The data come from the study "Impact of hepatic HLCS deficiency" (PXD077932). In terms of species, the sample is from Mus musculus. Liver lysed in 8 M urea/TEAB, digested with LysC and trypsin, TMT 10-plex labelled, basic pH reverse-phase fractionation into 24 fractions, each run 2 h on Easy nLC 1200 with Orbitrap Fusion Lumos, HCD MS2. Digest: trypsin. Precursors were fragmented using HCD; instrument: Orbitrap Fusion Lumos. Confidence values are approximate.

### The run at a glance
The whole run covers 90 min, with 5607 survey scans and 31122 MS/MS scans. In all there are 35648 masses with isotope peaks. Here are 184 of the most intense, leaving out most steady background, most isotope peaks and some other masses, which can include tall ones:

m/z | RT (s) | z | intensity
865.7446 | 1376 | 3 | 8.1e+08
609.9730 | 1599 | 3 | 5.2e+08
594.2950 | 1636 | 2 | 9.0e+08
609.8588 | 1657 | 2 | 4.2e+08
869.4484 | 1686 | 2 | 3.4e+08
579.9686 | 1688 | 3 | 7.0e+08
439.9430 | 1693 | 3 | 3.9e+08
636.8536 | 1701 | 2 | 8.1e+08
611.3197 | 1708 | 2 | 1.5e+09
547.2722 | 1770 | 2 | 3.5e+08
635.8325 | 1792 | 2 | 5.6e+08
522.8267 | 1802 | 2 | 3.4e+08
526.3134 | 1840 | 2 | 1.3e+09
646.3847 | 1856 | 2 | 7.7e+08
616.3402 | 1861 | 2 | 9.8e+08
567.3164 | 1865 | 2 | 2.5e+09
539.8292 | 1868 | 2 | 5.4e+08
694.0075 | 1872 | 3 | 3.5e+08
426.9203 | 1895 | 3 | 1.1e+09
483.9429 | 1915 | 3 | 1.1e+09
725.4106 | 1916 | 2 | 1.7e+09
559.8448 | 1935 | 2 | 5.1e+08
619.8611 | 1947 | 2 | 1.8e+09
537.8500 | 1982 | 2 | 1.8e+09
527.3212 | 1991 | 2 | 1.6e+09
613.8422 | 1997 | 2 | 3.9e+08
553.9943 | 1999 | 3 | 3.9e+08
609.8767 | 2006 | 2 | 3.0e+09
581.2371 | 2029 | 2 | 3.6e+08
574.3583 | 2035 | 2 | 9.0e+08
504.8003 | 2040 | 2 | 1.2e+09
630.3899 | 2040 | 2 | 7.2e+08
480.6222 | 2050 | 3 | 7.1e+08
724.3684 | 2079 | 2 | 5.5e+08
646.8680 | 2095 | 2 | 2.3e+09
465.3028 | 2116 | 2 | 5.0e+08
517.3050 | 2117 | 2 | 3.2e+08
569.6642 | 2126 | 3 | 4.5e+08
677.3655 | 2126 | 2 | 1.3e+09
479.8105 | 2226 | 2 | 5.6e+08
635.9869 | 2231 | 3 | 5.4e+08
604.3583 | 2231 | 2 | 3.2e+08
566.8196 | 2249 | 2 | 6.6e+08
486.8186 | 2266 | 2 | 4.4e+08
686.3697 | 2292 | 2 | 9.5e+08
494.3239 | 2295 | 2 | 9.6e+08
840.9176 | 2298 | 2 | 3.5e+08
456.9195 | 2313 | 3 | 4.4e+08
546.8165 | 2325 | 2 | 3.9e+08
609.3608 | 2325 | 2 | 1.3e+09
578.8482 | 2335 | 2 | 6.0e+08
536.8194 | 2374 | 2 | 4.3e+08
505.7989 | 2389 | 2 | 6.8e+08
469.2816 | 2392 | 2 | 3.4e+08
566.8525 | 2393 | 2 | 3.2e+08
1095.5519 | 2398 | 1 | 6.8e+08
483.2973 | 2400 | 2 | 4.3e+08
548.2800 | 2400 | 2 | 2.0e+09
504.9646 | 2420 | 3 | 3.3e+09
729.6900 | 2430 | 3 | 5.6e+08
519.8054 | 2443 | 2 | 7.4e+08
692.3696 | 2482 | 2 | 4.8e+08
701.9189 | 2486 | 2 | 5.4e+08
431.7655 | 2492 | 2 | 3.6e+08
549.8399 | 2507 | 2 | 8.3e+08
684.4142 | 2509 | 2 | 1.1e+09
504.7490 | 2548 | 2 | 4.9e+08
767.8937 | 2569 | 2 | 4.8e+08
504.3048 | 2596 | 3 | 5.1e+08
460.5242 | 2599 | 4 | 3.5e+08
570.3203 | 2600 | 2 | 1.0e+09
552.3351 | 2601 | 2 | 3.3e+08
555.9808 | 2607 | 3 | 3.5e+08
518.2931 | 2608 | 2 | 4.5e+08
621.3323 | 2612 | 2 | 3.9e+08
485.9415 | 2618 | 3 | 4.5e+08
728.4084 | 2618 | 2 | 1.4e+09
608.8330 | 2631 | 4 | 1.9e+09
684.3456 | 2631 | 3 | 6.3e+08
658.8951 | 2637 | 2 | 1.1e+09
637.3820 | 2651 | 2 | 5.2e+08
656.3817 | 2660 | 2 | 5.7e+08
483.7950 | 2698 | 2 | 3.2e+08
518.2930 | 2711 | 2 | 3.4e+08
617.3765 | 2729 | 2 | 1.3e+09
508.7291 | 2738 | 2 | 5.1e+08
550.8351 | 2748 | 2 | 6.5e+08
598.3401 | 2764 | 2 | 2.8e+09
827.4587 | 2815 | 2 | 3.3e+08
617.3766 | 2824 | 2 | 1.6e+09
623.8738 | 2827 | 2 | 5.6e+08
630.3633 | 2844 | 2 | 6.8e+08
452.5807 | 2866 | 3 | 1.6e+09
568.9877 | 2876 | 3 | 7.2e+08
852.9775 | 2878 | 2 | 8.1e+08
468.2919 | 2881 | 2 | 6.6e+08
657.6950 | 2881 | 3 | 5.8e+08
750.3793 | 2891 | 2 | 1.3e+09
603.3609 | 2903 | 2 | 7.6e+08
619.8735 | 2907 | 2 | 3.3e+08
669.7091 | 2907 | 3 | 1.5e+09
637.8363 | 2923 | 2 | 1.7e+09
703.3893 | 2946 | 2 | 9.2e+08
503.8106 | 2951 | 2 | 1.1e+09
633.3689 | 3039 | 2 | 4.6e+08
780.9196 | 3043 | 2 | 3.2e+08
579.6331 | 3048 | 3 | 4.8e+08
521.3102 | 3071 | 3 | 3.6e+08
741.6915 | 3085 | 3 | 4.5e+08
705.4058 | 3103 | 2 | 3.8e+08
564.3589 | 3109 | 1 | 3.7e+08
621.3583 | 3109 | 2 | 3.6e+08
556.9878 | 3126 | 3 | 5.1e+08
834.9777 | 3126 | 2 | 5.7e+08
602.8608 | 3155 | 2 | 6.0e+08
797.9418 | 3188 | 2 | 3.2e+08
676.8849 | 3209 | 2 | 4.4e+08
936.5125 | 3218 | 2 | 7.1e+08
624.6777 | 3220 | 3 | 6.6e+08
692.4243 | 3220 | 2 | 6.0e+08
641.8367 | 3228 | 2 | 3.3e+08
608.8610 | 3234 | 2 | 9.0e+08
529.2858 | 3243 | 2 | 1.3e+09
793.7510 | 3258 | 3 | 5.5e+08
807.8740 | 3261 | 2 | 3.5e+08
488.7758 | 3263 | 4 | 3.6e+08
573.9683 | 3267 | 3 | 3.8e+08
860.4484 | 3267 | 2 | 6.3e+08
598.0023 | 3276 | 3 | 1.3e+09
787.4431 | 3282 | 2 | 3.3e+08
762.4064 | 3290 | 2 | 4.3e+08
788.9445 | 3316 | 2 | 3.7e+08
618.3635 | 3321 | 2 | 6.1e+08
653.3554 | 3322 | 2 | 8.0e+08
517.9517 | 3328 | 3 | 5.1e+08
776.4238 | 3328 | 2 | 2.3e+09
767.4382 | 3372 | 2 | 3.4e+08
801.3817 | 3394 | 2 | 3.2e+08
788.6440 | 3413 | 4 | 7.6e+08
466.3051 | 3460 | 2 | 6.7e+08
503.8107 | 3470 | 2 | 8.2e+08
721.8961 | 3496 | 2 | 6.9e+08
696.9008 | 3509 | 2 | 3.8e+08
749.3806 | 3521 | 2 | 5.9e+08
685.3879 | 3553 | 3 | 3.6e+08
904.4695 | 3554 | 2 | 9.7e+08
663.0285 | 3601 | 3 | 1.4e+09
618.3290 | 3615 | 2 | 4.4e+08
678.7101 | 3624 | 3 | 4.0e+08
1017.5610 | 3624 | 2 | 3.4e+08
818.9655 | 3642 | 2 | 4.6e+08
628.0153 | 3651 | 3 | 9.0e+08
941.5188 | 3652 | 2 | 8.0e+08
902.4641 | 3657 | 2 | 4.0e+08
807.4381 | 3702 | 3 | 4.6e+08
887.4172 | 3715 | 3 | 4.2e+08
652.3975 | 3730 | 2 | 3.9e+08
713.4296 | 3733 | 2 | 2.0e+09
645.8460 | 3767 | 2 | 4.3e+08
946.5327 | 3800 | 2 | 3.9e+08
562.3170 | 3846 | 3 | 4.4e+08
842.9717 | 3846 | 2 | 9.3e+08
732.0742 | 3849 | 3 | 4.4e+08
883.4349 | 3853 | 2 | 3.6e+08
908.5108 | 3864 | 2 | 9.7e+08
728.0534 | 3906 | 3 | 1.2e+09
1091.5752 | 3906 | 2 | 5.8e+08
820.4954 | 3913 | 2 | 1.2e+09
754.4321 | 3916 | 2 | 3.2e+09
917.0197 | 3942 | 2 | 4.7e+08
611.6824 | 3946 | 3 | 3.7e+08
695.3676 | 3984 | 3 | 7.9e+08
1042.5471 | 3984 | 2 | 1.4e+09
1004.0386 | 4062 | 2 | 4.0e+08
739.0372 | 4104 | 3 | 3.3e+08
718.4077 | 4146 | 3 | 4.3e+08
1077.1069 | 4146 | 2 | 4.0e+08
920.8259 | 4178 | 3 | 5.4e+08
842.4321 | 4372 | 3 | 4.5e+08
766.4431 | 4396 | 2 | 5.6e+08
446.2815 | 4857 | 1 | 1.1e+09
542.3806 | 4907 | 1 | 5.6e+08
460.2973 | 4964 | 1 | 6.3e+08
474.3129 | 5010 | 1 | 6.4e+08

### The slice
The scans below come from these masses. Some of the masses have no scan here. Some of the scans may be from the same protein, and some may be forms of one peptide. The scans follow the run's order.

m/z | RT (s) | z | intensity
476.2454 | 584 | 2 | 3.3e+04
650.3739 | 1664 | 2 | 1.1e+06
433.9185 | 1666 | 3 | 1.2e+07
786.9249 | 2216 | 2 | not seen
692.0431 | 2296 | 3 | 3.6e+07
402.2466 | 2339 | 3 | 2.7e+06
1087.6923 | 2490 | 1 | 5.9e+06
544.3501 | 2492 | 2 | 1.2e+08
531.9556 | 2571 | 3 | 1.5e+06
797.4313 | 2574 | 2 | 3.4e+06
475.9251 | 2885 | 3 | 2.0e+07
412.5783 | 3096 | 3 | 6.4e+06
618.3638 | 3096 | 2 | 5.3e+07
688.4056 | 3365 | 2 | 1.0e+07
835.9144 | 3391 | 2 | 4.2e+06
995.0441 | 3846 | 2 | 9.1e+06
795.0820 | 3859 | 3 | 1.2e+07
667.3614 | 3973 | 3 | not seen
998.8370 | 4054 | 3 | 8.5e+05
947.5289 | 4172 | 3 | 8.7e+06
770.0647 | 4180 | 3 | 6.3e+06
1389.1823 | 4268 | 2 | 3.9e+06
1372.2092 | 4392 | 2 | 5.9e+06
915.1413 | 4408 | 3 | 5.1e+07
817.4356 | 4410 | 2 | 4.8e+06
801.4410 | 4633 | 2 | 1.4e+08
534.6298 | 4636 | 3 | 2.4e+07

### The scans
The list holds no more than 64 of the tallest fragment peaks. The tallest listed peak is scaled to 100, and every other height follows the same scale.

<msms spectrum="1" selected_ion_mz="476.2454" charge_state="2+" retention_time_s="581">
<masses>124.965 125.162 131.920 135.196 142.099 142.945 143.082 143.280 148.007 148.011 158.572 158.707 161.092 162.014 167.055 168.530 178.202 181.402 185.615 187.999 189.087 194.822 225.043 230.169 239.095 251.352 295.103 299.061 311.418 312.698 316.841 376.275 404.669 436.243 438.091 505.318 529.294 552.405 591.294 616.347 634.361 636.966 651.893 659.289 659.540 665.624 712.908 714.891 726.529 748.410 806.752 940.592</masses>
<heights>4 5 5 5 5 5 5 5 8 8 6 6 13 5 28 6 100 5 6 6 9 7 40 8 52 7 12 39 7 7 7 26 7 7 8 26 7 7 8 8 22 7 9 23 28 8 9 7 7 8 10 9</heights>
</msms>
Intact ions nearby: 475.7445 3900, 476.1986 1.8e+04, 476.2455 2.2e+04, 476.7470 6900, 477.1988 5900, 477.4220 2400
Peptide: no confident match

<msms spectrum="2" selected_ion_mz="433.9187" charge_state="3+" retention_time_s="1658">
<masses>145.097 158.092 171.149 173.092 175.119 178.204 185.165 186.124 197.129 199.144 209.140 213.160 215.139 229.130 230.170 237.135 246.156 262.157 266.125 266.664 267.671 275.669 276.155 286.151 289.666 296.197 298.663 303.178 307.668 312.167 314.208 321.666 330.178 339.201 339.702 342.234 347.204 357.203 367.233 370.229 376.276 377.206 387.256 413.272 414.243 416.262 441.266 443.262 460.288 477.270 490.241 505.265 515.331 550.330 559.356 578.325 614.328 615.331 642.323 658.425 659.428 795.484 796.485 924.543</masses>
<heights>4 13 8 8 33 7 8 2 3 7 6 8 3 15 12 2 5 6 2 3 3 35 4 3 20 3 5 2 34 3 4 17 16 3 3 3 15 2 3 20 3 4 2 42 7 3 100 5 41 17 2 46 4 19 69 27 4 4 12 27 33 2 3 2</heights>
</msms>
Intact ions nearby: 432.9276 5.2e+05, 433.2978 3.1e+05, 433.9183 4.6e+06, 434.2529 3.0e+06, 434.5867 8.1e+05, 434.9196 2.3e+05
Peptide: [+229.1629]-M[+15.9949]GAHVVLTAR
Match confidence: 99%
Peak labels: 145.097 [int. TA-CO], 158.092 [y1-NH3], 171.149 [int. VV-CO], 173.092 [int. TA], 175.119 [y1], 185.165 [int. VL-CO], 197.129 [int. LT-H2O], 199.144 [int. VV], 209.140 [int. HV-CO], 213.160 [int. VL], 215.139 [int. LT], 229.130 [y2-NH3], 230.170 [whole tag], 237.135 [int. HV], 246.156 [y2], 266.125 [int. GAH], 296.197 [int. VLT-H2O], 314.208 [int. VLT], 321.666 [b4++], 330.178 [y3-NH3], 347.204 [y3], 370.229 [b2-CH4SO], 377.206 [b1], 441.266 [b3-CH4SO], 443.262 [y4-NH3], 460.288 [y4], 505.265 [b3], 559.356 [y5], 578.325 [b4-CH4SO], 614.328 [a4], 642.323 [b4], 658.425 [y6], 795.484 [y7]

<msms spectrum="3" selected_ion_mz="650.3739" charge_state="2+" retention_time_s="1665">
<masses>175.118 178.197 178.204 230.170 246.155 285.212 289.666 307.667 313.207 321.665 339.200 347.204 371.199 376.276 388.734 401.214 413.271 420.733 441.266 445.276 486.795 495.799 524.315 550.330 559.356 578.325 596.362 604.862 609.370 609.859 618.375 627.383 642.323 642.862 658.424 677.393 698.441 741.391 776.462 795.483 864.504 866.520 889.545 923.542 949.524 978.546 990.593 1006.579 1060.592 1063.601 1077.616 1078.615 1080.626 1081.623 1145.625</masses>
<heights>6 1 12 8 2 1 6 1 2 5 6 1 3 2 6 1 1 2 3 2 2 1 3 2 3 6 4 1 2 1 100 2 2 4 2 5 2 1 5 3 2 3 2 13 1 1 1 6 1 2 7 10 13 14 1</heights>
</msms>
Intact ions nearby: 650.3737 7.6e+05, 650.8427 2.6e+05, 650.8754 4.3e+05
Same neutral mass as scan 2, at another charge and at about the same time. Shared peaks include scan 2's b4, y1, y2, y3, y5, y6 and y7.
Peptide: [+229.1629]-M[+15.9949]GAHVVLTAR
Match confidence: 90%
Peak labels: 175.118 [y1], 230.170 [whole tag], 246.155 [y2], 347.204 [y3], 371.199 [b5++], 420.733 [b6++], 441.266 [b3-CH4SO], 559.356 [y5], 578.325 [b4-CH4SO], 618.375 [p-CH4SO++], 642.323 [b4], 658.424 [y6], 677.393 [b5-CH4SO], 741.391 [b5], 776.462 [b6-CH4SO], 795.483 [y7], 866.520 [y8], 889.545 [b7-CH4SO], 923.542 [y9], 990.593 [b8-CH4SO]

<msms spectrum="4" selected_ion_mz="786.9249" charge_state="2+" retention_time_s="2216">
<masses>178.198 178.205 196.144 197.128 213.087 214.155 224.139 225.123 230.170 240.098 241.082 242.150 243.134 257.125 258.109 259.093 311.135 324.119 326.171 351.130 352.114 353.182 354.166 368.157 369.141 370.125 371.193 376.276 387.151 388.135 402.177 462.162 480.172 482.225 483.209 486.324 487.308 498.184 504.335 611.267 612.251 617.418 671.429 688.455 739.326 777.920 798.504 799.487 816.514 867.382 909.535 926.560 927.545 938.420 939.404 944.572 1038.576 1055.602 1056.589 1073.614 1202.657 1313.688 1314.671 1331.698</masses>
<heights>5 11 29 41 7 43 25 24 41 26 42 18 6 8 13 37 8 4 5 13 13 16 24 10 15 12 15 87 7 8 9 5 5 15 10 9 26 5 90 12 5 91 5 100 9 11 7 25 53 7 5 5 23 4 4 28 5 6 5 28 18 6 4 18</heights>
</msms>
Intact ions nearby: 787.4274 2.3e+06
Peptide: QLEEEQQALQK[+229.1629]
Match confidence: 99%
Peak labels: 214.155 [a2], 224.139 [b2-H2O], 225.123 [b2-NH3], 230.170 [whole tag], 240.098 [int. EQ-H2O], 241.082 [int. EE-H2O], 242.150 [b2], 243.134 [int. LE], 257.125 [int. QQ], 258.109 [int. EQ], 259.093 [int. EE], 353.182 [b3-H2O], 354.166 [b3-NH3], 369.141 [int. EEQ-H2O], 370.125 [int. EEE-H2O], 371.193 [b3], 376.276 [y1], 387.151 [int. EEQ], 388.135 [int. EEE], 482.225 [b4-H2O], 483.209 [b4-NH3], 486.324 [y2-H2O], 487.308 [y2-NH3], 504.335 [y2], 611.267 [b5-H2O], 612.251 [b5-NH3], 617.418 [y3], 671.429 [y4-NH3], 688.455 [y4], 739.326 [b6-H2O], 777.920 [p-H2O++], 799.487 [y5-NH3], 816.514 [y5], 867.382 [b7-H2O], 927.545 [y6-NH3], 938.420 [b8-H2O], 939.404 [b8-NH3], 944.572 [y6], 1055.602 [y7-H2O], 1056.589 [y7-NH3], 1073.614 [y7], 1202.657 [y8], 1313.688 [y9-H2O], 1314.671 [y9-NH3], 1331.698 [y9]

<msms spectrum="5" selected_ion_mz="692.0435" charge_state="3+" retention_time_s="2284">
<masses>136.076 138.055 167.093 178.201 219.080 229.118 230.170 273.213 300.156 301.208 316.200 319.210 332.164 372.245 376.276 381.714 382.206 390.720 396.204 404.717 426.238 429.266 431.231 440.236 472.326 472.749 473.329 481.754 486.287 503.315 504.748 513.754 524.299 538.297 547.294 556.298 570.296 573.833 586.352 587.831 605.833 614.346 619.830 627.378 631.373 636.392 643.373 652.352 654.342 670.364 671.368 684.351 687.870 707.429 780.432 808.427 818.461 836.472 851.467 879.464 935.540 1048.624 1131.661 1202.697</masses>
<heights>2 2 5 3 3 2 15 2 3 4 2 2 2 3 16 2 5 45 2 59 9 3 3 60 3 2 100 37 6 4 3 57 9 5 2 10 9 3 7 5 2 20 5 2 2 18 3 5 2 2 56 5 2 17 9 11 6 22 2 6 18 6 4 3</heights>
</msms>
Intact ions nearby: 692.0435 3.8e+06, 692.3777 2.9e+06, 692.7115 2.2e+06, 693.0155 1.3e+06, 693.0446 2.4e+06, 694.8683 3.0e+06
Peptide: [+229.1629]-AAGGQGHAM[+15.9949]IVEAYPK[+229.1629]
Match confidence: 99%
Peak labels: 136.076 [imm(Y)], 219.080 [int. AM[+15.9949]], 229.118 [int. VE], 230.170 [whole tag], 273.213 [a1], 300.156 [int. VEA], 301.208 [b1], 332.164 [int. AM[+15.9949]I], 372.245 [b2], 376.276 [y1], 396.204 [b7-NH3++], 404.717 [b7++], 429.266 [b3], 431.231 [b8-H2O++], 440.236 [b8++], 473.329 [y2], 486.287 [b4], 504.748 [b9-H2O++], 513.754 [b9++], 570.296 [b10++], 586.352 [a5], 614.346 [b5], 619.830 [b11++], 636.392 [y3], 643.373 [a6], 654.342 [b6-NH3], 671.368 [b6], 684.351 [b12++], 707.429 [y4], 780.432 [a7], 808.427 [b7], 818.461 [y5-H2O], 836.472 [y5], 851.467 [a8], 879.464 [b8], 935.540 [y6], 1048.624 [y7], 1131.661 [y8-CH4SO], 1202.697 [y9-CH4SO]

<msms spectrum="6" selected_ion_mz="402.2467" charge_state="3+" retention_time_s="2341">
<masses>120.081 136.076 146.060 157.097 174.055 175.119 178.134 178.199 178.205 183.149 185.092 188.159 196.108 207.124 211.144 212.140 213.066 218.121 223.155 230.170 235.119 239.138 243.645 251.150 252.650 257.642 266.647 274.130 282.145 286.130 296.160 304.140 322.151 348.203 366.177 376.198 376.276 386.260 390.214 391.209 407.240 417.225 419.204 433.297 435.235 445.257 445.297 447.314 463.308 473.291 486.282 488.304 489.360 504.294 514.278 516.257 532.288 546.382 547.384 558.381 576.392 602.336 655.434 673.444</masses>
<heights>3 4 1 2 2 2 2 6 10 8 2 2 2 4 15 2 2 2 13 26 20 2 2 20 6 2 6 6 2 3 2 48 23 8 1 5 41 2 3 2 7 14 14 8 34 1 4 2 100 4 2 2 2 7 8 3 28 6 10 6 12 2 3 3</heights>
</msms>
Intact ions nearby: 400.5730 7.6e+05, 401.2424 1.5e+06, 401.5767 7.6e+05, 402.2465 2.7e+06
Peptide: SPHLPPLSK[+229.1629]
Match confidence: 99%
Peak labels: 157.097 [a2], 183.149 [int. LP-CO], 185.092 [b2], 207.124 [int. PH-CO], 211.144 [int. LP], 218.121 [b4++], 223.155 [y2-H2O++], 230.170 [whole tag], 235.119 [int. PH], 251.150 [int. HL], 257.642 [b5-H2O++], 266.647 [b5++], 304.140 [b3-H2O], 322.151 [b3], 348.203 [int. PHL], 376.276 [y1], 407.240 [a4], 417.225 [b4-H2O], 435.235 [b4], 445.257 [int. PHLP], 445.297 [y2-H2O], 463.308 [y2], 504.294 [a5], 514.278 [b5-H2O], 532.288 [b5], 558.381 [y3-H2O], 576.392 [y3], 655.434 [y4-H2O], 673.444 [y4]

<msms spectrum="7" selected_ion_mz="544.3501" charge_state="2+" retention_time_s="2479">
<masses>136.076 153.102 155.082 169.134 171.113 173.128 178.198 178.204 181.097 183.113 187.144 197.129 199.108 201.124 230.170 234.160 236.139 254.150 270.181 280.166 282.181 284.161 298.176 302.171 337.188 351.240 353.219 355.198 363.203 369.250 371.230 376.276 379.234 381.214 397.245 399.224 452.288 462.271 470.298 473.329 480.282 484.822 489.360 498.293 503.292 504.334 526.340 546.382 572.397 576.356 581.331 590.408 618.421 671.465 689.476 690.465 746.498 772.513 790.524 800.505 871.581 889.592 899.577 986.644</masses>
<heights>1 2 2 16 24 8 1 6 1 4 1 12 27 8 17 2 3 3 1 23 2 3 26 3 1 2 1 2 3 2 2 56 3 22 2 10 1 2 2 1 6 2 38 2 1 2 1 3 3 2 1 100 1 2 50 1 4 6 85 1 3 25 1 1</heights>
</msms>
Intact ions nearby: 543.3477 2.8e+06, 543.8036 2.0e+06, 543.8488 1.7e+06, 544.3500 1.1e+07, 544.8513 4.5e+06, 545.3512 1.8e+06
Peptide: TPVTVTLK[+229.1629]
Match confidence: 99%
Peak labels: 169.134 [int. PV-CO], 171.113 [a2], 173.128 [int. VT-CO], 181.097 [b2-H2O], 183.113 [int. VT-H2O], 197.129 [int. PV], 199.108 [b2], 201.124 [int. VT], 230.170 [whole tag], 270.181 [a3], 280.166 [b3-H2O], 284.161 [int. TVT-H2O], 298.176 [b3], 302.171 [int. TVT], 371.230 [a4], 376.276 [y1], 381.214 [b4-H2O], 397.245 [int. PVTV], 399.224 [b4], 470.298 [a5], 480.282 [b5-H2O], 484.822 [y7-H2O++], 489.360 [y2], 498.293 [b5], 572.397 [y3-H2O], 581.331 [b6-H2O], 590.408 [y3], 671.465 [y4-H2O], 689.476 [y4], 772.513 [y5-H2O], 790.524 [y5], 871.581 [y6-H2O], 889.592 [y6], 986.644 [y7]

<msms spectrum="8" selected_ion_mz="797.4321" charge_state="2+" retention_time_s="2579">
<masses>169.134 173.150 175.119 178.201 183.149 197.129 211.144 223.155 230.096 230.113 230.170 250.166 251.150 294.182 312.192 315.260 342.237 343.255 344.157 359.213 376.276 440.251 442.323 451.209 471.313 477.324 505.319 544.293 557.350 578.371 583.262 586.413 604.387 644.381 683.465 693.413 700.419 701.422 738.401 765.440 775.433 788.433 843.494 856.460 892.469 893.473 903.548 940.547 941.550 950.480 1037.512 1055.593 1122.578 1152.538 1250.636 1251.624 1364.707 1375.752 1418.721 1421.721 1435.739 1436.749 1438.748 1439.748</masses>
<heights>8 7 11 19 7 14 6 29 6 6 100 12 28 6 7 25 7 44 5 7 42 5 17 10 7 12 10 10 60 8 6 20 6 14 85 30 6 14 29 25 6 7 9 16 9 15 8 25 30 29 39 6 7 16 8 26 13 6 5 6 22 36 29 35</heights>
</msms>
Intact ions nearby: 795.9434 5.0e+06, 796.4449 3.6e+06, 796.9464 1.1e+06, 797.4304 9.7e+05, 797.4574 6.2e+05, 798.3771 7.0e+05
Peptide: [+229.1629]-LVDSPDC[+57.0215]TTK[+229.1629]
Match confidence: 99%
Peak labels: 230.170 [whole tag], 315.260 [a1], 343.255 [b1], 376.276 [y1], 442.323 [b2], 477.324 [y2], 557.350 [b3], 578.371 [y3], 644.381 [b4], 738.401 [y4], 788.433 [p-H2O++], 856.460 [b6], 950.480 [y6], 1037.512 [y7], 1152.538 [y8]

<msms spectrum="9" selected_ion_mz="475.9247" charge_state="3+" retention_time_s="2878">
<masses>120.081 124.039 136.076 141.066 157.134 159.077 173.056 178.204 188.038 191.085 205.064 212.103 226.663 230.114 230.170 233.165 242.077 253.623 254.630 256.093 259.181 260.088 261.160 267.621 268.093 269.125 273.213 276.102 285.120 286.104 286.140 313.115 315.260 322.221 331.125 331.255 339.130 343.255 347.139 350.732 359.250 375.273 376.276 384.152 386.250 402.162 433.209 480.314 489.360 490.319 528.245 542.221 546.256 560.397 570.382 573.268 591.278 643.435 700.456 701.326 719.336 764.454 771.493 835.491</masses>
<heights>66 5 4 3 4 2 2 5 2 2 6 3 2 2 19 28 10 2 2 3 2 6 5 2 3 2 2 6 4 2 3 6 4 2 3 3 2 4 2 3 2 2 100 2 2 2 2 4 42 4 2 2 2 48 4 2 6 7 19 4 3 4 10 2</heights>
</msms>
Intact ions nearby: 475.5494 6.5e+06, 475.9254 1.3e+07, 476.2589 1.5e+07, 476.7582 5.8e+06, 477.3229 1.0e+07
Peptide: FLGDSAAGM[+15.9949]AIK[+229.1629]
Match confidence: 99%
Peak labels: 120.081 [imm(F)], 141.066 [int. SA-H2O], 159.077 [int. SA], 173.056 [int. GD], 205.064 [int. GM[+15.9949]], 212.103 [int. SAA-H2O], 230.114 [int. SAA], 230.170 [whole tag], 233.165 [a2], 242.077 [int. GDS-H2O], 260.088 [int. GDS], 261.160 [b2], 276.102 [int. AGM[+15.9949]], 286.140 [int. LGD], 331.125 [int. GDSA], 347.139 [int. AAGM[+15.9949]], 359.250 [y1-NH3], 376.276 [y1], 433.209 [b4], 489.360 [y2], 560.397 [y3], 573.268 [b6-H2O], 591.278 [b6], 643.435 [y4-CH4SO], 700.456 [y5-CH4SO], 701.326 [b8-H2O], 719.336 [b8], 764.454 [y5], 771.493 [y6-CH4SO], 835.491 [y6]

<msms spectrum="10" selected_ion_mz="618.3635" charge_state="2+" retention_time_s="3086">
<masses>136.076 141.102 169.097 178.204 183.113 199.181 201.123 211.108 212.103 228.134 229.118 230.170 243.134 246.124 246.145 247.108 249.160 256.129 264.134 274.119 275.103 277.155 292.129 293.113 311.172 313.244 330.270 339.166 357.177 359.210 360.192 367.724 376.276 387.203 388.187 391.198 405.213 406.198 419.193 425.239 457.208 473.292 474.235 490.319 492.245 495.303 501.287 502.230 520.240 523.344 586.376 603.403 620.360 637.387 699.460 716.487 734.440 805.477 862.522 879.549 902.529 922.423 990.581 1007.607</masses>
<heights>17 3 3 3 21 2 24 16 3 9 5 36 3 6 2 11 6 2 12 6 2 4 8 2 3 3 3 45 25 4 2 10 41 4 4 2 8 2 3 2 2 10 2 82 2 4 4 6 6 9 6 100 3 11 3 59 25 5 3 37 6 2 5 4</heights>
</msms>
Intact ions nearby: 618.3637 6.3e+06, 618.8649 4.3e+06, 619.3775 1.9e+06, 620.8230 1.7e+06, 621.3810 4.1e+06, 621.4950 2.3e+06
Peptide: EVQYLLNK[+229.1629]
Match confidence: 99%
Peak labels: 136.076 [imm(Y)], 201.123 [a2], 211.108 [b2-H2O], 228.134 [int. VQ], 229.118 [b2], 230.170 [whole tag], 249.160 [int. YL-CO], 264.134 [int. QY-CO], 277.155 [int. YL], 292.129 [int. QY], 339.166 [b3-H2O], 357.177 [b3], 376.276 [y1], 391.198 [int. VQY], 405.213 [int. QYL], 473.292 [y2-NH3], 490.319 [y2], 492.245 [a4], 502.230 [b4-H2O], 520.240 [b4], 586.376 [y3-NH3], 603.403 [y3], 699.460 [y4-NH3], 716.487 [y4], 862.522 [y5-NH3], 879.549 [y5], 990.581 [y6-NH3], 1007.607 [y6]

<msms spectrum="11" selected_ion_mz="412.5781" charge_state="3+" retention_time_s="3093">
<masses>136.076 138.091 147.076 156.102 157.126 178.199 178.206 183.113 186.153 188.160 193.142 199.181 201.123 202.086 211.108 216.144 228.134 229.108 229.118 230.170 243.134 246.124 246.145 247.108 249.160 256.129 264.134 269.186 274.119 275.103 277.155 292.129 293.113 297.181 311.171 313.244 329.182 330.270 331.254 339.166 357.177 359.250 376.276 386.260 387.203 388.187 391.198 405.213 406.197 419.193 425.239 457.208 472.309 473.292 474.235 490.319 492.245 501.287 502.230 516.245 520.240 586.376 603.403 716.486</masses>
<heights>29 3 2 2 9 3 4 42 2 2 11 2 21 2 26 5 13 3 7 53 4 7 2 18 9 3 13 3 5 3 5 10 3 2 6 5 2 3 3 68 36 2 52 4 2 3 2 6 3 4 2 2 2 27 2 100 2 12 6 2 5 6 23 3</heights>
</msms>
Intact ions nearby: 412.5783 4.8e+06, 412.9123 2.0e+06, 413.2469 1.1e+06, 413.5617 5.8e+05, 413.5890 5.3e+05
The same neutral mass as scan 10, in a different charge state and at about the same time. Recurring here: that scan's b2, b3, b4, y1, y2, y3 and y4.
Peptide: EVQYLLNK[+229.1629]
Match confidence: 99%
Peak labels: 136.076 [imm(Y)], 201.123 [a2], 211.108 [b2-H2O], 228.134 [int. VQ], 229.118 [b2], 230.170 [whole tag], 249.160 [int. YL-CO], 264.134 [int. QY-CO], 277.155 [int. YL], 292.129 [int. QY], 329.182 [a3], 339.166 [b3-H2O], 357.177 [b3], 359.250 [y1-NH3], 376.276 [y1], 391.198 [int. VQY], 405.213 [int. QYL], 472.309 [y2-H2O], 473.292 [y2-NH3], 490.319 [y2], 492.245 [a4], 502.230 [b4-H2O], 520.240 [b4], 586.376 [y3-NH3], 603.403 [y3], 716.486 [y4]

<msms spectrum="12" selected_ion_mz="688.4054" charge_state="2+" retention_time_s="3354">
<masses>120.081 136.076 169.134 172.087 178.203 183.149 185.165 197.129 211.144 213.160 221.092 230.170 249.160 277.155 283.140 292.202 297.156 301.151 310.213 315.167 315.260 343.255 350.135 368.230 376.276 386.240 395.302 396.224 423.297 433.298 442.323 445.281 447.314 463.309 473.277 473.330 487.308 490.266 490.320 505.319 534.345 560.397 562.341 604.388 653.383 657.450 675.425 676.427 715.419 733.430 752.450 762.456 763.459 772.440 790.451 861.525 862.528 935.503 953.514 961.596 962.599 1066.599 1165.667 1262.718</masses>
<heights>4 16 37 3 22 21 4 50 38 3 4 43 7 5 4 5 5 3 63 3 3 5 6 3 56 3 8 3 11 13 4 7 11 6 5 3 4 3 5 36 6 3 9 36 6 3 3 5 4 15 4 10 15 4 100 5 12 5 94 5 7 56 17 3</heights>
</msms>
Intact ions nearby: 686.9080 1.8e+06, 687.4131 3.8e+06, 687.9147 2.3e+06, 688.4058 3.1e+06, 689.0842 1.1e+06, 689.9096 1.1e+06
Peptide: IPVLYGEVEK[+229.1629]
Match confidence: 99%
Peak labels: 136.076 [imm(Y)], 169.134 [int. PV-CO], 183.149 [a2], 185.165 [int. VL-CO], 197.129 [int. PV], 211.144 [b2], 213.160 [int. VL], 221.092 [int. YG], 230.170 [whole tag], 249.160 [int. LY-CO], 277.155 [int. LY], 292.202 [b3-H2O], 310.213 [b3], 350.135 [int. YGE], 376.276 [y1], 395.302 [a4], 423.297 [b4], 473.277 [int. PVLY], 487.308 [y2-H2O], 505.319 [y2], 604.388 [y3], 715.419 [y4-H2O], 733.430 [y4], 772.440 [y5-H2O], 790.451 [y5], 935.503 [y6-H2O], 953.514 [y6], 1066.599 [y7], 1165.667 [y8], 1262.718 [y9]

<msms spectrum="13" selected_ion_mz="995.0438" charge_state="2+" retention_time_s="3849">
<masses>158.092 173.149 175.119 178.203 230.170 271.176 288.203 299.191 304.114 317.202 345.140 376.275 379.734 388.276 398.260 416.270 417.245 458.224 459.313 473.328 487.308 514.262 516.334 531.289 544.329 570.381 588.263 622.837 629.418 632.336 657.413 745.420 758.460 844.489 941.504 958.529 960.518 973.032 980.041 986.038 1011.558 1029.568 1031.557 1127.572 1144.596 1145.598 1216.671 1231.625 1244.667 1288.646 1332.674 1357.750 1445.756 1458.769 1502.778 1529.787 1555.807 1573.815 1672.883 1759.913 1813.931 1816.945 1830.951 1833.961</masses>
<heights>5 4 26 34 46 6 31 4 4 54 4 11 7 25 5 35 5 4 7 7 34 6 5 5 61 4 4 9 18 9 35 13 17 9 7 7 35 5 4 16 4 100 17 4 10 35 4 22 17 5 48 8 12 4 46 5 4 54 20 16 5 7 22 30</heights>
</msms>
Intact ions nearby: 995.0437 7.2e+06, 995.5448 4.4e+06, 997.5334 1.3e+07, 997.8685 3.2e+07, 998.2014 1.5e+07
Peptide: [+229.1629]-SVAGITSDANVLTNELR
Match confidence: 99%
Peak labels: 158.092 [y1-NH3], 175.119 [y1], 230.170 [whole tag], 271.176 [y2-NH3], 288.203 [y2], 304.114 [int. TSD], 317.202 [b1], 345.140 [int. TNE], 388.276 [a2], 398.260 [b2-H2O], 416.270 [b2], 417.245 [y3], 458.224 [int. LTNE], 459.313 [a3], 487.308 [b3], 514.262 [y4-NH3], 516.334 [a4], 531.289 [y4], 544.329 [b4], 629.418 [a5], 632.336 [y5], 657.413 [b5], 745.420 [y6], 758.460 [b6], 844.489 [y7], 941.504 [y8-NH3], 958.529 [y8], 960.518 [b8], 986.038 [p-H2O++], 1011.558 [y9-H2O], 1029.568 [y9], 1031.557 [b9], 1144.596 [y10], 1145.598 [b10], 1216.671 [a11], 1231.625 [y11], 1244.667 [b11], 1332.674 [y12], 1357.750 [b12], 1445.756 [y13], 1502.778 [y14], 1555.807 [b14-NH3], 1573.815 [y15], 1672.883 [y16]

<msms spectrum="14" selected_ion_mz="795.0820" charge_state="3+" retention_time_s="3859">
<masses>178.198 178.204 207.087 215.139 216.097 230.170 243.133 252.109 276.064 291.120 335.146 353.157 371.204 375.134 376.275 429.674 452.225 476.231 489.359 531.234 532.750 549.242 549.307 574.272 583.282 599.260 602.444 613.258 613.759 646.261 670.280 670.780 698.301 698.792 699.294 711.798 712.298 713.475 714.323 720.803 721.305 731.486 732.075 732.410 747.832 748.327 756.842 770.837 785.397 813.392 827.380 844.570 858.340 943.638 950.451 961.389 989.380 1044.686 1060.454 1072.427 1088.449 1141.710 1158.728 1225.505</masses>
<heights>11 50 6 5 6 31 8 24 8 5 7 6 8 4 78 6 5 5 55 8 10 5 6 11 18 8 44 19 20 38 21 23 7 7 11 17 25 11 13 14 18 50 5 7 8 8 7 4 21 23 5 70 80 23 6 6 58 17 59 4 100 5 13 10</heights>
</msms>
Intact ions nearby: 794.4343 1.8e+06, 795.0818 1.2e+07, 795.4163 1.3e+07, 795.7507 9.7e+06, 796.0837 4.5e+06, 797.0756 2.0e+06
Peptide: C[+57.0215]DVRDPDMVHNTVLELIK[+229.1629]
Match confidence: 99%
Peak labels: 215.139 [int. LE-CO], 216.097 [int. NT], 230.170 [whole tag], 243.133 [int. LE], 252.109 [int. HN], 276.064 [b2], 335.146 [int. HNT-H2O], 353.157 [int. HNT], 371.204 [int. DVR], 375.134 [b3], 376.275 [y1], 429.674 [b7++], 452.225 [int. VHNT], 489.359 [y2], 531.234 [b4], 602.444 [y3], 613.258 [b10++], 613.759 [b10++ isotope], 646.261 [b5], 670.280 [b11++], 670.780 [b11++ isotope], 711.798 [b12-H2O++], 712.298 [b12-H2O++ isotope], 713.475 [y4-H2O], 720.803 [b12++], 721.305 [b12++ isotope], 731.486 [y4], 844.570 [y5], 858.340 [b7], 943.638 [y6], 961.389 [a8], 989.380 [b8], 1044.686 [y7], 1060.454 [a9], 1088.449 [b9], 1141.710 [y8-NH3], 1158.728 [y8], 1225.505 [b10]

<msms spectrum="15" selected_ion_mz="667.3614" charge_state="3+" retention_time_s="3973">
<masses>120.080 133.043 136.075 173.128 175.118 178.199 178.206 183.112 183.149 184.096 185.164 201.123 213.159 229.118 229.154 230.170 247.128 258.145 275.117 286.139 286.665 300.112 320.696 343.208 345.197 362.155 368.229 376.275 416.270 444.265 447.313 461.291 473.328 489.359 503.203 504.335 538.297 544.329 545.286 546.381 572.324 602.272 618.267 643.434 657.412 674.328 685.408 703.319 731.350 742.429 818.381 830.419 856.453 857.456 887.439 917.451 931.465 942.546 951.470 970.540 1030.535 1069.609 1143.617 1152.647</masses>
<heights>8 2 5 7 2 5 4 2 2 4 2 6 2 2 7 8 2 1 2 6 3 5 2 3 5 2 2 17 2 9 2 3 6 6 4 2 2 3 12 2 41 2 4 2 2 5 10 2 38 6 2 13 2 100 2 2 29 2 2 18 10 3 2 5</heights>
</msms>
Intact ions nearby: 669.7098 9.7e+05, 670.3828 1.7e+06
Peptide: [+229.1629]-DVQIGDIVTVGEC[+57.0215]RPL
Match confidence: 99%
Peak labels: 133.043 [imm(C(cam))], 173.128 [int. VT-CO], 183.112 [int. VT-H2O], 185.164 [int. IV-CO], 201.123 [int. VT], 213.159 [int. IV], 229.118 [int. DI], 229.154 [y2], 230.170 [whole tag], 258.145 [int. TVG], 286.139 [int. IGD], 345.197 [b1], 368.229 [y3-NH3], 416.270 [a2], 444.265 [b2], 503.203 [int. GEC[+57.0215]R], 544.329 [a3], 545.286 [y4], 572.324 [b3], 657.412 [a4], 674.328 [y5], 685.408 [b4], 731.350 [y6], 742.429 [b5], 830.419 [y7], 857.456 [b6], 931.465 [y8], 942.546 [a7], 970.540 [b7], 1030.535 [y9], 1069.609 [b8], 1143.617 [y10], 1152.647 [b9-H2O]

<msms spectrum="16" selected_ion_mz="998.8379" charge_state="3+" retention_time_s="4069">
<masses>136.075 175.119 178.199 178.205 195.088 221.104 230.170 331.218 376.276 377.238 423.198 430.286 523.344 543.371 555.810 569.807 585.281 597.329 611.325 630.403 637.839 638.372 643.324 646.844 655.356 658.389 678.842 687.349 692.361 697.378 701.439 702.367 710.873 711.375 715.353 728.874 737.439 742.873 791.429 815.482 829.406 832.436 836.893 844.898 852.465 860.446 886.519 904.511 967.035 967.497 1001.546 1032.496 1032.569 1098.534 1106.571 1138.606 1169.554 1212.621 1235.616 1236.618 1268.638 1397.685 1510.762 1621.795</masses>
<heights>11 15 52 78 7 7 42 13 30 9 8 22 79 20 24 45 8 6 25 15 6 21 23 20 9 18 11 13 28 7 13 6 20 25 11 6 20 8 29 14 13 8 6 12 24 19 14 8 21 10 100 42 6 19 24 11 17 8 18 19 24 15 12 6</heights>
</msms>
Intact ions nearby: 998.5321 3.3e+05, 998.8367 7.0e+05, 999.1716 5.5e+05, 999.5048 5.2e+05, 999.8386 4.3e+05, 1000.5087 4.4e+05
Peptide: [+229.1629]-TVLSANADHM[+15.9949]AQIEGLMDDVDFK[+229.1629]
Match confidence: 99%
Peak labels: 230.170 [whole tag], 331.218 [b1], 376.276 [y1], 430.286 [b2], 523.344 [y2], 543.371 [b3], 569.807 [b9++], 630.403 [b4], 638.372 [y3], 643.324 [b10++], 678.842 [b11++], 701.439 [b5], 737.439 [y4], 742.873 [b12++], 815.482 [b6], 852.465 [y5], 886.519 [b7], 967.497 [y6], 1001.546 [b8], 1098.534 [y7], 1138.606 [b9], 1268.638 [y9], 1397.685 [y10], 1510.762 [y11], 1621.795 [y12-NH3]

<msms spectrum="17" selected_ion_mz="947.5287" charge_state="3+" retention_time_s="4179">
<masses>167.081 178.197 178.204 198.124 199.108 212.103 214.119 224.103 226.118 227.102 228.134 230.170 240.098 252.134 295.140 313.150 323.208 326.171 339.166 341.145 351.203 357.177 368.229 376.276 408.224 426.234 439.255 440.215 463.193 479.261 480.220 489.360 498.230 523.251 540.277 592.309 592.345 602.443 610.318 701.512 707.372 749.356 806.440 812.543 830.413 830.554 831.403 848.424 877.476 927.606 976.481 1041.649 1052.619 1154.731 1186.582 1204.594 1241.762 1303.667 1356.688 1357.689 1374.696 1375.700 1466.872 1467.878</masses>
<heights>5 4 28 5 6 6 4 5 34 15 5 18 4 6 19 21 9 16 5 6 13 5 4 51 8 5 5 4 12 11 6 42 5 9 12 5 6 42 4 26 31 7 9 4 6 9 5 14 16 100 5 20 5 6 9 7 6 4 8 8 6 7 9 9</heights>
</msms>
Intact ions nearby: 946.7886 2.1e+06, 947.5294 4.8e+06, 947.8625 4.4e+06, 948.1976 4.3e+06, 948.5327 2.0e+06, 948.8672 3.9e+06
Peptide: QQGPSPPGVQLDVAPQSLNPEVLLK[+229.1629]
Match confidence: 99%
Peak labels: 198.124 [int. PQ-CO], 199.108 [int. PE-CO], 212.103 [int. NP], 226.118 [int. PQ], 227.102 [int. PE], 228.134 [int. VQ], 230.170 [whole tag], 240.098 [b2-NH3], 252.134 [int. PPG], 295.140 [int. PQS-H2O], 313.150 [int. PQS], 326.171 [int. PEV], 339.166 [int. GPSP], 341.145 [int. NPE], 351.203 [int. PPGV], 357.177 [int. QLD], 376.276 [y1], 426.234 [int. PQSL], 439.255 [int. PEVL], 440.215 [int. NPEV], 479.261 [int. PPGVQ], 480.220 [b5-H2O], 489.360 [y2], 498.230 [b5], 540.277 [int. PQSLN], 592.345 [int. PPGVQL], 602.443 [y3], 610.318 [int. PGVQLD], 701.512 [y4], 749.356 [b8], 812.543 [y5-H2O], 830.413 [b9-H2O], 830.554 [y5], 831.403 [b9-NH3], 848.424 [b9], 927.606 [y6], 976.481 [b10], 1041.649 [y7], 1154.731 [y8], 1186.582 [b12-H2O], 1204.594 [b12], 1241.762 [y9], 1303.667 [b13], 1356.688 [b14-H2O], 1357.689 [b14-H2O isotope], 1374.696 [b14], 1375.700 [b14 isotope], 1466.872 [y11], 1467.878 [y11 isotope]

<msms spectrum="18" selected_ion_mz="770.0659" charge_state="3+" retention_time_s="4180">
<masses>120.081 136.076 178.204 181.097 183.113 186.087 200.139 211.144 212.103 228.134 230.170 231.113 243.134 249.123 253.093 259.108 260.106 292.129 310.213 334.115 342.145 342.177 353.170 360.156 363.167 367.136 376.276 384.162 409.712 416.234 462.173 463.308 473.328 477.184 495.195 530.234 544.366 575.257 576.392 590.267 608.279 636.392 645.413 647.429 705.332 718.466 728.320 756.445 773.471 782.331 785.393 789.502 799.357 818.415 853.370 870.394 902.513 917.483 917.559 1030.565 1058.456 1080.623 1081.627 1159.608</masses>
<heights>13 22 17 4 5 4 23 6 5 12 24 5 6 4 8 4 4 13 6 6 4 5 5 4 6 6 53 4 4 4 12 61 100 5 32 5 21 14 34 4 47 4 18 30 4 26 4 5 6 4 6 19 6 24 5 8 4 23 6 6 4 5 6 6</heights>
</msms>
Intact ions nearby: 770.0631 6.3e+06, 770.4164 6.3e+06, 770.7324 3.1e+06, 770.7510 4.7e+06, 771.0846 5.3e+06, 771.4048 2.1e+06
Peptide: NINADEAAAMGAVYQAAALSK[+229.1629]
Match confidence: 99%
Peak labels: 136.076 [imm(Y)], 200.139 [a2], 228.134 [b2], 230.170 [whole tag], 260.106 [int. AMG], 342.177 [b3], 363.167 [int. YQA], 376.276 [y1], 463.308 [y2], 576.392 [y3], 647.429 [y4], 718.466 [y5], 728.320 [b7], 782.331 [b8-NH3], 789.502 [y6], 799.357 [b8], 853.370 [b9-NH3], 870.394 [b9], 917.559 [y7], 1058.456 [b11], 1080.623 [y8], 1081.627 [y8 isotope]

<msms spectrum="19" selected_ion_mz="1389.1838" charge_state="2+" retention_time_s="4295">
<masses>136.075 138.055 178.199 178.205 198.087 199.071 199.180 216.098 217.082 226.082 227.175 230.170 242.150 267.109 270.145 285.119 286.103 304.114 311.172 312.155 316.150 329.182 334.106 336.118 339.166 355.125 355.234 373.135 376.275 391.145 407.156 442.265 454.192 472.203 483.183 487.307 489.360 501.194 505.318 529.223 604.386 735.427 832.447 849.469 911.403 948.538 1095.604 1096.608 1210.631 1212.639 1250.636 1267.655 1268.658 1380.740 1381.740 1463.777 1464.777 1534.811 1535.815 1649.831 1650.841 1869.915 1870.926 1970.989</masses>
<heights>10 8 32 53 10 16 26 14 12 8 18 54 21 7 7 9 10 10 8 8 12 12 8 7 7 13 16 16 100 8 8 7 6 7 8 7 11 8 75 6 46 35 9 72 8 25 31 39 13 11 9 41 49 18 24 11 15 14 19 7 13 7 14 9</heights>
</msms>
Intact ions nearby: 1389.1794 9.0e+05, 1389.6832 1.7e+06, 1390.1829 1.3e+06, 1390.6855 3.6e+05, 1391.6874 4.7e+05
Peptide: unidentified

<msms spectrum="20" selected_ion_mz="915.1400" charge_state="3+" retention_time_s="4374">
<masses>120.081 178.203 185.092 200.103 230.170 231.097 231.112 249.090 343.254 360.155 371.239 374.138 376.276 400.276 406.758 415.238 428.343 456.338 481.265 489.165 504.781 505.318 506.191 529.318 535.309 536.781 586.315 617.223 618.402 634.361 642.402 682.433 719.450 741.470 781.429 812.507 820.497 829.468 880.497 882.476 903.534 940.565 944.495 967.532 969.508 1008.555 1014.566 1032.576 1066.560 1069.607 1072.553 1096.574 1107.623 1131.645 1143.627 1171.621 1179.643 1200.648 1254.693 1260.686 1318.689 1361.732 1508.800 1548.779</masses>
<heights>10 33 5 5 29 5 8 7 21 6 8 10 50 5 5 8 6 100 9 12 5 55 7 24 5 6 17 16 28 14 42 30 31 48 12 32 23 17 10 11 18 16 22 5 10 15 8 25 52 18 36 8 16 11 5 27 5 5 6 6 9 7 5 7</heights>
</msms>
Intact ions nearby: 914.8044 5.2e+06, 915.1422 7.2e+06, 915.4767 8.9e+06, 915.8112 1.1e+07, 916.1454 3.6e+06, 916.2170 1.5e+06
Peptide: [+229.1629]-LIPEM[+15.9949]DQVFTEVEM[+15.9949]TTLEK[+229.1629]
Match confidence: 90%
Peak labels: 120.081 [imm(F)], 230.170 [whole tag], 231.097 [int. TE], 249.090 [int. M[+15.9949]T], 343.254 [b1], 374.138 [int. PEM[+15.9949]], 376.276 [y1], 428.343 [a2], 456.338 [b2], 489.165 [int. PEM[+15.9949]D], 505.318 [y2], 617.223 [int. PEM[+15.9949]DQ], 618.402 [y3], 682.433 [b4], 719.450 [y4], 820.497 [y5], 829.468 [b5], 880.497 [b6-CH4SO], 903.534 [y6-CH4SO], 944.495 [b6], 967.532 [y6], 1008.555 [b7-CH4SO], 1032.576 [y7-CH4SO], 1072.553 [b7], 1096.574 [y7], 1107.623 [b8-CH4SO], 1131.645 [y8-CH4SO], 1143.627 [a8], 1171.621 [b8], 1254.693 [b9-CH4SO], 1260.686 [y9-CH4SO], 1318.689 [b9], 1361.732 [y10-CH4SO], 1508.800 [y11-CH4SO], 1548.779 [b11]
Likely interfering peptide: [+229.1629]-AVEIVAQEMM[+15.9949]TDLPSTFEEK[+229.1629], 3+, precursor 914.81. Ions: 400.276 [b2], 529.318 [b3], 634.361 [y3], 642.402 [b4], 741.470 [b5], 781.429 [y4], 812.507 [b6], 882.476 [y5], 940.565 [b7], 969.508 [y6], 1066.560 [y7], 1069.607 [b8], 1179.643 [y8], 1200.648 [b9]

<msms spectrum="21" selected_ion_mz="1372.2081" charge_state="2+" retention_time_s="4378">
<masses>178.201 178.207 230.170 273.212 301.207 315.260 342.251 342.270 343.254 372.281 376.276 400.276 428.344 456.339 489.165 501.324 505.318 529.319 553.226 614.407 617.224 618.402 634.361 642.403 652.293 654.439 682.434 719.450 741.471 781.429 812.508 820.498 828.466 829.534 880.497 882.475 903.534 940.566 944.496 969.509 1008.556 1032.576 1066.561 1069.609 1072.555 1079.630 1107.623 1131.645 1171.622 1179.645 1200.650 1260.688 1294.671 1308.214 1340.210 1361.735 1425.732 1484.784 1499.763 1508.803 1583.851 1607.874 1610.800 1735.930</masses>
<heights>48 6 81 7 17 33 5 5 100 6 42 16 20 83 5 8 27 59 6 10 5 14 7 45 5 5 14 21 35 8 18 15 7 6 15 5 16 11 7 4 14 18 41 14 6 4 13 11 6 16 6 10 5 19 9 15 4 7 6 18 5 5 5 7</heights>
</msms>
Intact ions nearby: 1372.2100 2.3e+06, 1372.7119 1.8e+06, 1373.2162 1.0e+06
Same neutral mass as scan 20, in a different charge state and at about the same time. Recurring here: scan 20's b6, b7, b8, y1, y2, y3, y4 and y5.
Peptide: [+229.1629]-LIPEM[+15.9949]DQVFTEVEM[+15.9949]TTLEK[+229.1629]
Match confidence: 99%
Peak labels: 230.170 [whole tag], 315.260 [a1], 343.254 [b1], 376.276 [y1], 428.344 [a2], 456.339 [b2], 489.165 [int. PEM[+15.9949]D], 505.318 [y2], 617.224 [int. PEM[+15.9949]DQ], 618.402 [y3], 654.439 [a4], 682.434 [b4], 719.450 [y4], 820.498 [y5], 880.497 [b6-CH4SO], 903.534 [y6-CH4SO], 944.496 [b6], 1008.556 [b7-CH4SO], 1032.576 [y7-CH4SO], 1072.555 [b7], 1107.623 [b8-CH4SO], 1131.645 [y8-CH4SO], 1171.622 [b8], 1260.688 [y9-CH4SO], 1340.210 [p-CH4SO++], 1361.735 [y10-CH4SO], 1425.732 [y10], 1484.784 [b11-CH4SO], 1508.803 [y11-CH4SO], 1583.851 [b12-CH4SO], 1607.874 [y12-CH4SO], 1735.930 [y13-CH4SO]
Likely interfering peptide: [+229.1629]-AVEIVAQEMM[+15.9949]TDLPSTFEEK[+229.1629], 2+, precursor 1371.70. Ions: 400.276 [b2], 529.319 [b3], 634.361 [y3], 642.403 [b4], 741.471 [b5], 781.429 [y4], 812.508 [b6], 882.475 [y5], 940.566 [b7], 969.509 [y6], 1066.561 [y7], 1069.609 [b8], 1179.645 [y8], 1200.650 [b9], 1294.671 [y9]

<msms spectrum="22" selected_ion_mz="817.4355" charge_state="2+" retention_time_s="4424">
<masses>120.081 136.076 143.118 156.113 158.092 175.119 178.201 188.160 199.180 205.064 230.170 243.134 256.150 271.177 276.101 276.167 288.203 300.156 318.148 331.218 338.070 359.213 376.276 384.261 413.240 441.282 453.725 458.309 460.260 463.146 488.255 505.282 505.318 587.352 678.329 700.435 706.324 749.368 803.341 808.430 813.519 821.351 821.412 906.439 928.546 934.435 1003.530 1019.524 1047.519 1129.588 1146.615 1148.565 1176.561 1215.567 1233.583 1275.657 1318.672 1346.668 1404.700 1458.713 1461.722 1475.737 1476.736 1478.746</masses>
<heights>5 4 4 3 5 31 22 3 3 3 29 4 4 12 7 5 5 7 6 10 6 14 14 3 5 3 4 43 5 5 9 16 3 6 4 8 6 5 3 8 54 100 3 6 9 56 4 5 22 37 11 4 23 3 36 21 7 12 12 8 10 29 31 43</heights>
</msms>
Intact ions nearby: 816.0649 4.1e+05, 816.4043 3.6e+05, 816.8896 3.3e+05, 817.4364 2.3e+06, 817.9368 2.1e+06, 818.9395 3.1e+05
Peptide: [+229.1629]-EEW[+31.9898]DIIEGLIR
Match confidence: 90%
Peak labels: 158.092 [y1-NH3], 175.119 [y1], 230.170 [whole tag], 243.134 [int. IE], 271.177 [y2-NH3], 288.203 [y2], 300.156 [int. IEG], 331.218 [a1], 359.213 [b1], 384.261 [y3-NH3], 413.240 [int. IIEG], 441.282 [y4-NH3], 458.309 [y4], 460.260 [a2], 463.146 [int. EW[+31.9898]D], 488.255 [b2], 587.352 [y5], 678.329 [a3], 700.435 [y6], 706.324 [b3], 803.341 [b4-H2O], 808.430 [p-H2O++], 813.519 [y7], 821.351 [b4], 906.439 [a5], 928.546 [y8], 934.435 [b5], 1019.524 [a6], 1047.519 [b6], 1129.588 [y9-NH3], 1146.615 [y9], 1148.565 [a7], 1176.561 [b7], 1215.567 [b8-H2O], 1233.583 [b8], 1275.657 [y10], 1318.672 [a9], 1346.668 [b9]

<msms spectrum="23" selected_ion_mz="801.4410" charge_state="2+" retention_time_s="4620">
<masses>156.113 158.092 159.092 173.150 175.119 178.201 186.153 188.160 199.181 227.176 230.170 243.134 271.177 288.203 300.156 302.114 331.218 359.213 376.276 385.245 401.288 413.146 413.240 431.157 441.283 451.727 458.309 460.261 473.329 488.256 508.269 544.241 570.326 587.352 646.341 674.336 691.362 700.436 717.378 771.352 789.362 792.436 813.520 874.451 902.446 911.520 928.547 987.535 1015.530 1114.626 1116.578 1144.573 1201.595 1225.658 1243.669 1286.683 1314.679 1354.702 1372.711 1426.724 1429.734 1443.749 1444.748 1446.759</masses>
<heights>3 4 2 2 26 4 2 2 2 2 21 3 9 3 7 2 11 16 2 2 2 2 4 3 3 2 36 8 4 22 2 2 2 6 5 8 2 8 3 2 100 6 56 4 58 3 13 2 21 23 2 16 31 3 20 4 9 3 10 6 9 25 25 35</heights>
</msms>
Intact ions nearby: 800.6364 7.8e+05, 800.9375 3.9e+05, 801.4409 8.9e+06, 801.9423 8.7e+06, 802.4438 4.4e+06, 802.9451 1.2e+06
Against scan 22, this peptide measures about 31.99 Da lighter. Shared peaks include scan 22's b2, y1, y2, y4, y5, y6, y7 and y8. Moved by the same mass: scan 22's b3 to 674.336, b4 to 789.362, b5 to 902.446, b6 to 1015.530, b7 to 1144.573.
Peptide: [+229.1629]-EEWDIIEGLIR
Match confidence: 99%
Peak labels: 158.092 [y1-NH3], 159.092 [imm(W)], 175.119 [y1], 199.181 [int. II-CO], 227.176 [int. II], 230.170 [whole tag], 243.134 [int. IE], 271.177 [y2-NH3], 288.203 [y2], 300.156 [int. IEG], 302.114 [int. WD], 331.218 [a1], 359.213 [b1], 401.288 [y3], 413.146 [int. EWD-H2O], 413.240 [int. IIEG], 431.157 [int. EWD], 441.283 [y4-NH3], 458.309 [y4], 460.261 [a2], 488.256 [b2], 544.241 [int. EWDI], 570.326 [y5-NH3], 587.352 [y5], 646.341 [a3], 674.336 [b3], 700.436 [y6], 771.352 [b4-H2O], 789.362 [b4], 792.436 [p-H2O++], 813.520 [y7], 874.451 [a5], 902.446 [b5], 911.520 [y8-NH3], 928.547 [y8], 987.535 [a6], 1015.530 [b6], 1114.626 [y9], 1116.578 [a7], 1144.573 [b7], 1201.595 [b8], 1225.658 [y10-H2O], 1243.669 [y10], 1286.683 [a9], 1314.679 [b9]

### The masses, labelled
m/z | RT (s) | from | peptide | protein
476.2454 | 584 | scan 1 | unassigned | -
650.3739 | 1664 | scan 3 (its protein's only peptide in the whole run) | [+229.1629]-M[+15.9949]GAHVVLTAR | Hsd11b1 (rests on one peptide)
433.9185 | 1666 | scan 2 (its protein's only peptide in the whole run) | [+229.1629]-M[+15.9949]GAHVVLTAR | Hsd11b1 (rests on one peptide)
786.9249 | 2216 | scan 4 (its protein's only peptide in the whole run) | QLEEEQQALQK[+229.1629] | Tpm2 (rests on one peptide)
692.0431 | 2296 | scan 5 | [+229.1629]-AAGGQGHAM[+15.9949]IVEAYPK[+229.1629] | Hadhb
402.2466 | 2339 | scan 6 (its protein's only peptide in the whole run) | SPHLPPLSK[+229.1629] | Ociad2 (rests on one peptide)
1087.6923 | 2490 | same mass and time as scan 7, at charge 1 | TPVTVTLK[+229.1629] | Hyou1
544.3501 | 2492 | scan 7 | TPVTVTLK[+229.1629] | Hyou1
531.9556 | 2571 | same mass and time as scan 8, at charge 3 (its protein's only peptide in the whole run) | [+229.1629]-LVDSPDC[+57.0215]TTK[+229.1629] | Klkb1 (rests on one peptide)
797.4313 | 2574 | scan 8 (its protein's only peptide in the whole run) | [+229.1629]-LVDSPDC[+57.0215]TTK[+229.1629] | Klkb1 (rests on one peptide)
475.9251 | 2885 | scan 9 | FLGDSAAGM[+15.9949]AIK[+229.1629] | Hyou1
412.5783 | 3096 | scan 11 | EVQYLLNK[+229.1629] | Hyou1
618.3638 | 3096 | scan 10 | EVQYLLNK[+229.1629] | Hyou1
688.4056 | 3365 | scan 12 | IPVLYGEVEK[+229.1629] | Mat2b
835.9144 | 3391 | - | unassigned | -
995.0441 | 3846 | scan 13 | [+229.1629]-SVAGITSDANVLTNELR | Psma4
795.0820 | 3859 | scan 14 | C[+57.0215]DVRDPDMVHNTVLELIK[+229.1629] | Decr1
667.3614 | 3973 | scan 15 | [+229.1629]-DVQIGDIVTVGEC[+57.0215]RPL | Rps11
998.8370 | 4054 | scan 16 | [+229.1629]-TVLSANADHM[+15.9949]AQIEGLMDDVDFK[+229.1629] | Hyou1
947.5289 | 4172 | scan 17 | QQGPSPPGVQLDVAPQSLNPEVLLK[+229.1629] | Bcl2l13
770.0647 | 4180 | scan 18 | NINADEAAAMGAVYQAAALSK[+229.1629] | Hyou1
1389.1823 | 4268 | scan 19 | unassigned | -
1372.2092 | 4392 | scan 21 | [+229.1629]-LIPEM[+15.9949]DQVFTEVEM[+15.9949]TTLEK[+229.1629] | Hyou1
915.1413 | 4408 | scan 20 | [+229.1629]-LIPEM[+15.9949]DQVFTEVEM[+15.9949]TTLEK[+229.1629] | Hyou1
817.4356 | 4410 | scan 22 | [+229.1629]-EEW[+31.9898]DIIEGLIR | Decr1
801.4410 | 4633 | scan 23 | [+229.1629]-EEWDIIEGLIR | Decr1
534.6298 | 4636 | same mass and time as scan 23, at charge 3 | [+229.1629]-EEWDIIEGLIR | Decr1

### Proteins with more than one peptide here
- Scans 7, 9, 10, 11, 16, 18, 20 and 21: 6 peptides of Hypoxia up-regulated protein 1 (Hyou1, Q9JKR6). These scans cover residues 68-75, 80-91, 318-340, 408-428, 841-859 and 901-908 of its 999 residues.
- Scans 14, 22 and 23: 2 peptides of 2,4-dienoyl-CoA reductase [(3E)-enoyl-CoA-producing], mitochondrial (Decr1, Q9CQ62). These scans cover residues 116-133 and 320-330 of its 335 residues.